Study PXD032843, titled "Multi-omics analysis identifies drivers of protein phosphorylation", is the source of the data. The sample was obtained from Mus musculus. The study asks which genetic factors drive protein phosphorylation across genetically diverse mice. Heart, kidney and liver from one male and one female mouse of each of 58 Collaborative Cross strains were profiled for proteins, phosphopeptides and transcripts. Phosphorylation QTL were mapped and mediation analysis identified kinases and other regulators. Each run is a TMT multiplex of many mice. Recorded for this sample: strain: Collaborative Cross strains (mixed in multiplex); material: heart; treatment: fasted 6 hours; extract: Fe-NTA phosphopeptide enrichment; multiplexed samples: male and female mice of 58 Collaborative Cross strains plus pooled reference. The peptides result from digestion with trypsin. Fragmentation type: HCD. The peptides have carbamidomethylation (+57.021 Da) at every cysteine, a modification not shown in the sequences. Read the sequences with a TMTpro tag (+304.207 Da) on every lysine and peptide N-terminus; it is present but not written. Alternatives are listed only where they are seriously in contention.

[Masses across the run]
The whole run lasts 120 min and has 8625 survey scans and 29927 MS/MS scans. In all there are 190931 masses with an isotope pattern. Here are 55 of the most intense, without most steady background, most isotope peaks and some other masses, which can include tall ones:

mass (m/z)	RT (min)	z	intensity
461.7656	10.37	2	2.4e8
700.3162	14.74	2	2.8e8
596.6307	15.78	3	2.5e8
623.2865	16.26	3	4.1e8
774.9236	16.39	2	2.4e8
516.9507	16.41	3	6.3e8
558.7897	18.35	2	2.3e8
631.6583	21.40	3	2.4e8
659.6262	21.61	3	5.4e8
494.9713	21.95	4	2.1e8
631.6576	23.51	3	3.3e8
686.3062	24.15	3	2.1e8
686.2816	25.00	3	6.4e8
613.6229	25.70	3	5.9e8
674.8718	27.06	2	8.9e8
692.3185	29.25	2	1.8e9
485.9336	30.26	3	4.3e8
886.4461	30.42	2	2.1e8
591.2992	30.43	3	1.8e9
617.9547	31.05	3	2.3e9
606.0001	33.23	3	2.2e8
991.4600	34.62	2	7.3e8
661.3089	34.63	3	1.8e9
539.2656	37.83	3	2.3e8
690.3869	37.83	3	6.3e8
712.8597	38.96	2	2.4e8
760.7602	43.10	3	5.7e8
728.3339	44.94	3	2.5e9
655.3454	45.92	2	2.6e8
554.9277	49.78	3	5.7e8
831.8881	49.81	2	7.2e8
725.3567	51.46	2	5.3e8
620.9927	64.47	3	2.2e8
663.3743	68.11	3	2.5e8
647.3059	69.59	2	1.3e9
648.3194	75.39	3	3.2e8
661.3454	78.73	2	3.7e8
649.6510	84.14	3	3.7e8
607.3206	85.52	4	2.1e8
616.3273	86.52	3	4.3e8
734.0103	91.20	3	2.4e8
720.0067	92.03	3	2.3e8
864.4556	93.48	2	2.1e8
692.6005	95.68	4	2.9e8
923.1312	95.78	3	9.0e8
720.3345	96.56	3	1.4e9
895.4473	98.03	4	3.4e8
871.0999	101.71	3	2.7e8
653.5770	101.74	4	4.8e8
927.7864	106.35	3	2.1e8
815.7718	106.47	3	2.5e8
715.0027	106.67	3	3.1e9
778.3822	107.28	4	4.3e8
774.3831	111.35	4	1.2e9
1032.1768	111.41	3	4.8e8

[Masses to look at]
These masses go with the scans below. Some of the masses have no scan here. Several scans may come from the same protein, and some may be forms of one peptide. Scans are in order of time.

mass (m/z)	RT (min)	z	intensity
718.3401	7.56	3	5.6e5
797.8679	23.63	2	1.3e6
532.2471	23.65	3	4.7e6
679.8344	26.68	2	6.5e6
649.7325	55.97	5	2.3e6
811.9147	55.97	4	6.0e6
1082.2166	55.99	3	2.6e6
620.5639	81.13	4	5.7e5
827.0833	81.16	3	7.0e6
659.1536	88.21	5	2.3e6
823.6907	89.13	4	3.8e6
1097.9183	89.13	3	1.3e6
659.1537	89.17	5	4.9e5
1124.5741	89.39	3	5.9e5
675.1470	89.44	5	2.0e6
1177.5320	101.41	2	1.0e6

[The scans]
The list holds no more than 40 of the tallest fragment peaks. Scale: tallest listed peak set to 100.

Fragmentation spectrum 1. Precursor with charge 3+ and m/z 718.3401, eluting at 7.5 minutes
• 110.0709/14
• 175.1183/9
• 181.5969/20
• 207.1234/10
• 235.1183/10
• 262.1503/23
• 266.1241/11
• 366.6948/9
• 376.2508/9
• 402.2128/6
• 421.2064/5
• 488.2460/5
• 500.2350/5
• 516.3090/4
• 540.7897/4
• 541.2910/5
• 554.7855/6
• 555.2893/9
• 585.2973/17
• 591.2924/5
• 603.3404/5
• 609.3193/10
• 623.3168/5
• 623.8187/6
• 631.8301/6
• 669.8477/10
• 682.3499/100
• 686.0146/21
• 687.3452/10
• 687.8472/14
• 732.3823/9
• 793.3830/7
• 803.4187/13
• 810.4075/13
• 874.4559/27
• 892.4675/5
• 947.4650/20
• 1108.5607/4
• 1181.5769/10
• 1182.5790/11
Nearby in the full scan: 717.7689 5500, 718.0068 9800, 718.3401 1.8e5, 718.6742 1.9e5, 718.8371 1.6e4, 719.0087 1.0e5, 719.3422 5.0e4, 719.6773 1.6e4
Peak labels:
y_1	175.12
y_2	262.15
y_4	488.25
y_5	585.30
y_6	682.35
y_7	810.41
y_8	947.47
y_10	1181.58
y_10++	591.29
b_1	376.25
y_7-NH3	793.38
b_3-H3PO4	516.31
b_4-H3PO4	603.34
b_5-H3PO4	732.38
b_6-H3PO4	803.42
b_7-H3PO4	874.46
b_9-H3PO4	1108.56
b_9-H3PO4++	554.79
b_10-H3PO4++	623.32
b_11-H3PO4++	687.35
internal PH-CO	207.12
internal PH	235.12
internal HQ	266.12
internal PPPE	421.21
internal PHHQ	500.24
immonium H	110.07
b_10-H3PO4++ 13C	623.82
b_11-H3PO4++ 13C	687.85
y_10 13C	1182.58
Rank 1: AAS[Phospho]SEAAPHHQPPPESR
P(correct): 75%
Alternatives: AASS[Phospho]EAAPHHQPPPESR (25%)
The peaks do not settle the modification site.

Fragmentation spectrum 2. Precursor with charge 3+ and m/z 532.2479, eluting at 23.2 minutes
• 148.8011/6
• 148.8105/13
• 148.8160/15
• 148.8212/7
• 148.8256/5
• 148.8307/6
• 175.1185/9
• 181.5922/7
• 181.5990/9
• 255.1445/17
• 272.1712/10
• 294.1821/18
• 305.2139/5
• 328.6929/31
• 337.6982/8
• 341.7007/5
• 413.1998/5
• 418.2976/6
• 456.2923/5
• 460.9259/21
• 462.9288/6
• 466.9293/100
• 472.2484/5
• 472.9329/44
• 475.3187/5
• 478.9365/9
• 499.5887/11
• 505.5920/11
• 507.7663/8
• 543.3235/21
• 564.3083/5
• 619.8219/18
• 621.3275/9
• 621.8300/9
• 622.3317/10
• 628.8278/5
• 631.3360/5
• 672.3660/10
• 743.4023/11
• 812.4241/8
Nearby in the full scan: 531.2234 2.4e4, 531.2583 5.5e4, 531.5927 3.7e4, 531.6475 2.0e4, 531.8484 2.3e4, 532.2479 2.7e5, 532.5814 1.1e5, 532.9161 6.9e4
Peak labels:
y_1	175.12
y_2	272.17
y_4	456.29
y_5	543.32
y_6	672.37
y_7	743.40
y_2-NH3	255.14
y_8-H3PO4	812.42
b_3-H3PO4++	294.18
b_5-H3PO4++	413.20
p-H3PO4+++	499.59
whole tag	305.21
Rank 1: RGS[Phospho]S[Phospho]AESALPR
P(correct): 99%

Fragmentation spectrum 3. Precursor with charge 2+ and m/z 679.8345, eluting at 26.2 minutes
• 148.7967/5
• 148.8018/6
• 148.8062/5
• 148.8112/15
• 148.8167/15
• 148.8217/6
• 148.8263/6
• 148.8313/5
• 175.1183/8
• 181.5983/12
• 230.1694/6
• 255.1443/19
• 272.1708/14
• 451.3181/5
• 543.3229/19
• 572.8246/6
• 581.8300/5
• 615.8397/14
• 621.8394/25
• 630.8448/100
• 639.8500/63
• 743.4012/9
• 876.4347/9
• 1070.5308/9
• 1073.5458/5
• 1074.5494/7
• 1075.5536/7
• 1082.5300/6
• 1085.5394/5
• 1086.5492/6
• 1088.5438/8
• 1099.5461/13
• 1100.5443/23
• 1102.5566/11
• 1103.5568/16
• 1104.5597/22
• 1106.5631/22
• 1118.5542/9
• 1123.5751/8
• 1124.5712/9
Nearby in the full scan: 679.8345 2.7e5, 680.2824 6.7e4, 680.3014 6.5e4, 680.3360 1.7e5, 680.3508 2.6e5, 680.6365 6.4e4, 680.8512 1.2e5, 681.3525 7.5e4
Against scan 2, the neutral mass is about 236.07 Da lighter. Recurring here: that scan's y_1, y_2, y_5 and y_7.
Peak labels:
y_1	175.12
y_2	272.17
y_5	543.32
y_7	743.40
y_2-NH3	255.14
b_7-H3PO4	876.43
p-H3PO4++	630.84
Rank 1: GSS[Phospho]AESALPR
P(correct): 60%
Alternatives: GS[Phospho]SAESALPR (35%)
The peaks do not settle the modification site.

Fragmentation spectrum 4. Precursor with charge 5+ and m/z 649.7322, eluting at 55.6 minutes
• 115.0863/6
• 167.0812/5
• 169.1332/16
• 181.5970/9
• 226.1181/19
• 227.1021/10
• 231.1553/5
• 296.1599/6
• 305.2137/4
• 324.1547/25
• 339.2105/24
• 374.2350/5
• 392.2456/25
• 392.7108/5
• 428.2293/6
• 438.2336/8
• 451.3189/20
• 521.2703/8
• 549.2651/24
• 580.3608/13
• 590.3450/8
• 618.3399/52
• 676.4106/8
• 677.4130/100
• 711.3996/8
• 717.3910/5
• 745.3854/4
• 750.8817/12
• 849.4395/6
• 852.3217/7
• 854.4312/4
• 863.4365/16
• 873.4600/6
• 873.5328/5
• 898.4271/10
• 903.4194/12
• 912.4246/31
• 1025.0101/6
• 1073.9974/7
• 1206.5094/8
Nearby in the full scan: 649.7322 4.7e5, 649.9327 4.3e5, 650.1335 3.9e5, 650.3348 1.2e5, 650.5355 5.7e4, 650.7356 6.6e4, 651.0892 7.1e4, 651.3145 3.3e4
Peak labels:
y_1	451.32
y_2	580.36
y_3	677.41
y_3++	339.21
y_5	873.53
y_10++	711.40
b_1	392.25
b_3	618.34
b_6	873.46
b_14++	912.42
b_17++	1074.00
b_12-H3PO4++	750.88
b_14-H3PO4++	863.44
b_14-H2O++	903.42
b_17-H3PO4++	1025.01
a_3	590.35
internal PQ	226.12
internal PE	227.10
internal PEP	324.15
internal PQPPE	549.27
whole tag	305.21
Rank 1: SPEPSAVTSRDS[Phospho]PQPPEPQPVPEK
P(correct): 45%
Alternatives: SPEPS[Phospho]AVTSRDSPQPPEPQPVPEK (30%); SPEPSAVTS[Phospho]RDSPQPPEPQPVPEK (10%)
The peaks do not settle the modification site.

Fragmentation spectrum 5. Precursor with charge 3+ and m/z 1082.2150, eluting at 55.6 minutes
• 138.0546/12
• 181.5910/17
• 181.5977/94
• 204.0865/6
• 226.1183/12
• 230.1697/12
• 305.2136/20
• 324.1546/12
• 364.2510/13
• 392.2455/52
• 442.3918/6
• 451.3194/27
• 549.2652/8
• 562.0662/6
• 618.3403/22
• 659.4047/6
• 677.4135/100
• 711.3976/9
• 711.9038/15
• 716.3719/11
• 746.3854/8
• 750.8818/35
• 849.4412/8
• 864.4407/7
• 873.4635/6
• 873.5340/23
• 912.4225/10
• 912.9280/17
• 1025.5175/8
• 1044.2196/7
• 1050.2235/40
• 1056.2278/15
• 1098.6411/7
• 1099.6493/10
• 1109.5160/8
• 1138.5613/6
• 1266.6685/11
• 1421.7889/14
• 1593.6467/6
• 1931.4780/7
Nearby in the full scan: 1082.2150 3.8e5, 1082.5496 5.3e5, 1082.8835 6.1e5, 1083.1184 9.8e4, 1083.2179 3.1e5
Peak labels:
y_1	451.32
y_3	677.41
y_5	873.53
y_7	1098.64
y_10	1421.79
y_10++	711.40
b_1	392.25
b_3	618.34
b_6	873.46
b_11++	716.37
b_14++	912.42
y_3-H2O	659.40
b_12-H3PO4++	750.88
a_1	364.25
internal PQ	226.12
internal PEP	324.15
internal PQPPE	549.27
whole tag	305.21
y_10++ 13C	711.90
b_14++ 13C	912.93
Rank 1: SPEPSAVTSRDS[Phospho]PQPPEPQPVPEK
P(correct): 85%

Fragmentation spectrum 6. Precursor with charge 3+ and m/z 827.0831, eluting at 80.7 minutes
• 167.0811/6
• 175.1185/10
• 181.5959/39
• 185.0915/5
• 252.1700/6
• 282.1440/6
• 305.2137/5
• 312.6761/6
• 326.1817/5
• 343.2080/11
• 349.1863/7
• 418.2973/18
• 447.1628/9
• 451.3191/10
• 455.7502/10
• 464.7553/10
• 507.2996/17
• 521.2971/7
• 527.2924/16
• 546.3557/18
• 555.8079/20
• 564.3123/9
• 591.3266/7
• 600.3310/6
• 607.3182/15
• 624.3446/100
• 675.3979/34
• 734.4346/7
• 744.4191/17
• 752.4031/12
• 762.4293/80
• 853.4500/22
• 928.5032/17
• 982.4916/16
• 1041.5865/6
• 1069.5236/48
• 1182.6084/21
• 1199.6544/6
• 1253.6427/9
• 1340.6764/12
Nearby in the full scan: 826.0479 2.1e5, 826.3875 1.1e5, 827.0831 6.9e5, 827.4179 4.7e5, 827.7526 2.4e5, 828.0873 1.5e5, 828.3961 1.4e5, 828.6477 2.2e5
Peak labels:
y_1	175.12
y_3	343.21
y_5	527.29
y_6	624.34
y_6++	312.68
y_7	752.40
y_8	853.45
y_9	982.49
y_10	1069.52
y_11	1182.61
y_12	1253.64
y_13	1340.68
b_1	418.30
b_2	546.36
b_3	675.40
b_4	762.43
y_3-NH3	326.18
y_6-NH3	607.32
b_4-H2O	744.42
b_6-H3PO4	928.50
b_7-H3PO4	1041.59
b_9-H3PO4	1199.65
a_4	734.43
internal SP-H2O	167.08
internal SP	185.09
internal PPS	282.14
whole tag	305.21
Rank 1: LQESPS[Phospho]LSALSETQPPSPAR
P(correct): 90%
Alternatives: LQES[Phospho]PSLSALSETQPPSPAR (5%)
The peaks do not settle the modification site.

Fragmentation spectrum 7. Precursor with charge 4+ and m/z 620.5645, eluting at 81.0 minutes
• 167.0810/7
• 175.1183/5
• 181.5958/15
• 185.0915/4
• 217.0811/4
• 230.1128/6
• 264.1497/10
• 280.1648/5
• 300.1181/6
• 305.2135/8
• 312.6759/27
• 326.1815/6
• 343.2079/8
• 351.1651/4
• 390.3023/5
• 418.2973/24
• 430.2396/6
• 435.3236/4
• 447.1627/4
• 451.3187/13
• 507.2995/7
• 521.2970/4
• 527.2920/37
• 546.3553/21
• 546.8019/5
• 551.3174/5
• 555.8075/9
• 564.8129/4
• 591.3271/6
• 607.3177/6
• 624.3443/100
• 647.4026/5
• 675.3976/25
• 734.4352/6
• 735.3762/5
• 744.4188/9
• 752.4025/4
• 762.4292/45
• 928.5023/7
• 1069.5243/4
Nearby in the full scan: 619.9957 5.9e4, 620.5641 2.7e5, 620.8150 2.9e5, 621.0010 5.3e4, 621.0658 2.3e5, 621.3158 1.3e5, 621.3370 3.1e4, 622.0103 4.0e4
Same neutral mass as scan 6, at another charge and at about the same time. Recurring here: that scan's b_4, y_1, y_3, y_5, y_6, y_6++, y_7 and y_10.
Peak labels:
y_1	175.12
y_3	343.21
y_4	430.24
y_5	527.29
y_5++	264.15
y_6	624.34
y_6++	312.68
y_7	752.40
y_10	1069.52
b_1	418.30
b_2	546.36
b_3	675.40
b_4	762.43
y_3-NH3	326.18
y_6-NH3	607.32
y_7-NH3	735.38
b_4-H2O	744.42
b_6-H3PO4	928.50
a_1	390.30
a_3	647.40
a_4	734.44
internal SP-H2O	167.08
internal SP	185.09
internal ES	217.08
internal TQ	230.11
whole tag	305.21
Rank 1: LQESPS[Phospho]LSALSETQPPSPAR
P(correct): 85%
Alternatives: LQES[Phospho]PSLSALSETQPPSPAR (5%); LQESPSLS[Phospho]ALSETQPPSPAR (5%)
The peaks do not settle the modification site.

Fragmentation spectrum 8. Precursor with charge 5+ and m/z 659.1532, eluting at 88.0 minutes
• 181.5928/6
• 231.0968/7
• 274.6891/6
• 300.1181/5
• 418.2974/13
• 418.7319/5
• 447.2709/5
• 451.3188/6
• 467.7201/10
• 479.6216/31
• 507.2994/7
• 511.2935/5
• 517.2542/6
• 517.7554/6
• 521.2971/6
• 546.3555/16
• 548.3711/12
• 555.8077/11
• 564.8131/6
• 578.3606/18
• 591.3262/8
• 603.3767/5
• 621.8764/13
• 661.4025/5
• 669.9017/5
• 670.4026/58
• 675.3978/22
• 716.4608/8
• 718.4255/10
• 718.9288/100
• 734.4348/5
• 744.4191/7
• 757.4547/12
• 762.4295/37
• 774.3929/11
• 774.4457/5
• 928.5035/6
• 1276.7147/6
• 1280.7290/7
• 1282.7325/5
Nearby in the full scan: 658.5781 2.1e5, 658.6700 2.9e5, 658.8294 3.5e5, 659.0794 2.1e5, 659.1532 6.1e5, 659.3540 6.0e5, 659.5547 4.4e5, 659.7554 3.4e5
Compared with scan 7, the neutral mass is about 812.50 Da heavier. The peaks in common include that scan's b_1, b_2, b_3 and b_4. Shifted by that mass, divided by the ion's charge: that scan's y_5++ to 670.40 (y_10++ here), y_6++ to 718.93 (y_11++ here).
Peak labels:
y_1	451.32
y_2	548.37
y_2++	274.69
y_8++	578.36
y_9++	621.88
y_10++	670.40
y_10+++	447.27
y_11++	718.93
y_11+++	479.62
b_1	418.30
b_2	546.36
b_3	675.40
b_4	762.43
y_4-H2O	716.46
y_10-H2O++	661.40
y_12-NH3++	774.45
b_4-H2O	744.42
b_6-H3PO4	928.50
a_4	734.43
internal ET	231.10
Rank 1: LQESPS[Phospho]LSALSETQPPSPARPSVPK
P(correct): 75%
Alternatives: LQES[Phospho]PSLSALSETQPPSPARPSVPK (5%); LQESPSLS[Phospho]ALSETQPPSPARPSVPK (5%)
The peaks do not settle the modification site.

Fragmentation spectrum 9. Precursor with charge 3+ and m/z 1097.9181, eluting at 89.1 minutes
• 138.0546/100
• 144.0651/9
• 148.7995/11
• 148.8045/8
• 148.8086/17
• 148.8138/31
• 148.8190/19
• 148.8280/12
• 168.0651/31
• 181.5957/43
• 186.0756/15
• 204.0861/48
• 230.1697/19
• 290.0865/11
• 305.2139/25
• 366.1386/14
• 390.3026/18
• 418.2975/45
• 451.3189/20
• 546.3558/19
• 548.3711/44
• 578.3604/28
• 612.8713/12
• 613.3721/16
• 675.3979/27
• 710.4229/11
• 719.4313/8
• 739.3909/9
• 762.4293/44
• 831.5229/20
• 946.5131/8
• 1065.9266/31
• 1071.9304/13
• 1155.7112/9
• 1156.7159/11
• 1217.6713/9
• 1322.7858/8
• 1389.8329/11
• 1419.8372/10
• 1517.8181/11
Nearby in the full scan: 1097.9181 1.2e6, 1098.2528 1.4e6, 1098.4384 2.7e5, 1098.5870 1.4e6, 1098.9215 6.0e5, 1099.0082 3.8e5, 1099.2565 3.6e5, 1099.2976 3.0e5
Relative to scan 7, the neutral mass is about 812.50 Da heavier. The peaks in common include that scan's b_1, b_2, b_3 and b_4. Moved by the same mass: that scan's y_3 to 1155.71 (y_8 here).
Peak labels:
y_1	451.32
y_2	548.37
y_5	831.52
y_8	1155.71
y_8++	578.36
b_1	418.30
b_2	546.36
b_3	675.40
b_4	762.43
b_6	946.51
b_9	1217.67
y_9-H3PO4++	612.87
a_1	390.30
whole tag	305.21
y_9-H3PO4++ 13C	613.37
y_8 13C	1156.72
Rank 1: LQESPSLSALSETQPPS[Phospho]PARPSVPK
P(correct): 85%

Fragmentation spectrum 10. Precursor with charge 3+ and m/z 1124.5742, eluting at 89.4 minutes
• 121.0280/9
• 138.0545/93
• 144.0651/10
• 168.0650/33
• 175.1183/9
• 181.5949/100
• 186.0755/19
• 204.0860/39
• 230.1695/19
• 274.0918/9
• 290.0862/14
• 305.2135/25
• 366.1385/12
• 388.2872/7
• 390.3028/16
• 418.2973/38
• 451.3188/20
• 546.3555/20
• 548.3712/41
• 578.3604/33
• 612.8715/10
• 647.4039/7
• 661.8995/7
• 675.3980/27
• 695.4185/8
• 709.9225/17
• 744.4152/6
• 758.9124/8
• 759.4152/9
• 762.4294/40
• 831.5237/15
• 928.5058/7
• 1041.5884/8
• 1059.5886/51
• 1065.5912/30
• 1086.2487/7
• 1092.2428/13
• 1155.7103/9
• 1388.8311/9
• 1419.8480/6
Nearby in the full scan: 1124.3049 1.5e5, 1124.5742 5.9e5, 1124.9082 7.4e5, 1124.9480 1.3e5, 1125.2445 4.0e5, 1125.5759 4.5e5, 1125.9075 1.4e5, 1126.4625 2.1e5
Peak labels:
y_1	451.32
y_2	548.37
y_5	831.52
y_8	1155.71
y_8++	578.36
y_11++	758.91
b_1	418.30
b_2	546.36
b_3	675.40
b_4	762.43
y_9-H3PO4++	612.87
y_11-H3PO4++	709.92
b_4-H2O	744.42
b_6-H3PO4	928.51
b_7-H3PO4	1041.59
a_1	390.30
a_3	647.40
whole tag	305.21
y_11++ 13C	759.42
Rank 1: LQESPS[Phospho]LSALSETQPPS[Phospho]PARPSVPK
P(correct): 35%
Alternatives: LQESPSLSALS[Phospho]ETQPPS[Phospho]PARPSVPK (30%); LQESPSLS[Phospho]ALSETQPPS[Phospho]PARPSVPK (20%); LQESPSLSALSET[Phospho]QPPS[Phospho]PARPSVPK (10%)
The peaks do not settle the modification site.

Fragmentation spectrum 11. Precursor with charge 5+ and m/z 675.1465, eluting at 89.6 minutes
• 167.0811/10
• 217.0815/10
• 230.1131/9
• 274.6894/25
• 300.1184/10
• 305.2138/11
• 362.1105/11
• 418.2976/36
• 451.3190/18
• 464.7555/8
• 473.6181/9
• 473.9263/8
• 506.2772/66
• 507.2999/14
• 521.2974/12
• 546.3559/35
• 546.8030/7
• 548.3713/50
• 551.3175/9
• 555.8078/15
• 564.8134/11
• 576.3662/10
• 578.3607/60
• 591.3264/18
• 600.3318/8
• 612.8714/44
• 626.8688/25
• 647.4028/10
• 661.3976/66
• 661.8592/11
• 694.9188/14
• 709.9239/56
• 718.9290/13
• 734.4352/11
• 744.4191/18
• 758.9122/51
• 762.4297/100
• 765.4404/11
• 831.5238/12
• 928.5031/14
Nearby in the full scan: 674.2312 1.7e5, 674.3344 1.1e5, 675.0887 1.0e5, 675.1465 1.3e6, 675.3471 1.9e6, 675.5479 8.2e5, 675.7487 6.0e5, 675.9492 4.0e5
Relative to scan 9, this peptide measures about 79.96 Da heavier. Shared peaks include that scan's b_1, b_2, b_4, y_1, y_2, y_5 and y_8++.
Peak labels:
y_1	451.32
y_2	548.37
y_2++	274.69
y_5	831.52
y_8++	578.36
y_9++	661.86
y_10+++	473.93
y_11++	758.91
y_11+++	506.28
b_1	418.30
b_2	546.36
b_4	762.43
y_9-H3PO4++	612.87
y_10-H3PO4++	661.40
y_11-H3PO4++	709.92
b_4-H2O	744.42
b_6-H3PO4	928.50
a_3	647.40
a_4	734.44
internal ES	217.08
internal TQ	230.11
internal PPS[Phospho]	362.11
whole tag	305.21
Rank 1: LQESPS[Phospho]LSALSETQPPS[Phospho]PARPSVPK
P(correct): 75%
Alternatives: LQES[Phospho]PSLSALSETQPPS[Phospho]PARPSVPK (10%)
The peaks do not settle the modification site.

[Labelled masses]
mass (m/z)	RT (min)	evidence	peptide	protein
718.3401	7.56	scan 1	AAS[Phospho]SEAAPHHQPPPESR (site uncertain)	Speg
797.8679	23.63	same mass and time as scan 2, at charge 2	RGS[Phospho]S[Phospho]AESALPR	Speg
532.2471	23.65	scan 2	RGS[Phospho]S[Phospho]AESALPR	Speg
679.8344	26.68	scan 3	GSS[Phospho]AESALPR (site uncertain)	Speg
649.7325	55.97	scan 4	SPEPSAVTSRDS[Phospho]PQPPEPQPVPEK (site uncertain)	Speg
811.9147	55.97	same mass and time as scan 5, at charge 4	SPEPSAVTSRDS[Phospho]PQPPEPQPVPEK	Speg
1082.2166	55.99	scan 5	SPEPSAVTSRDS[Phospho]PQPPEPQPVPEK	Speg
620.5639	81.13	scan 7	LQESPS[Phospho]LSALSETQPPSPAR (site uncertain)	Speg
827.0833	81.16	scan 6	LQESPS[Phospho]LSALSETQPPSPAR (site uncertain)	Speg
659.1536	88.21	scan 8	LQESPS[Phospho]LSALSETQPPSPARPSVPK (site uncertain)	Speg
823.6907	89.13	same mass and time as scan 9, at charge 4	LQESPSLSALSETQPPS[Phospho]PARPSVPK	Speg
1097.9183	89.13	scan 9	LQESPSLSALSETQPPS[Phospho]PARPSVPK	Speg
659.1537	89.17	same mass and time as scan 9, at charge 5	LQESPSLSALSETQPPS[Phospho]PARPSVPK	Speg
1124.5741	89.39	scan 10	LQESPS[Phospho]LSALSETQPPS[Phospho]PARPSVPK (site uncertain)	Speg
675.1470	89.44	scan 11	LQESPS[Phospho]LSALSETQPPS[Phospho]PARPSVPK (site uncertain)	Speg
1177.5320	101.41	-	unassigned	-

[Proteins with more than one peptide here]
- Scans 1, 2, 3, 4, 5, 6, 7, 8, 9, 10 and 11: 6 peptides of Striated muscle-specific serine/threonine-protein kinase (Speg, Q62407). These scans cover residues 2017-2027, 2112-2128, 2166-2190 and 2196-2219 of its 3262 residues.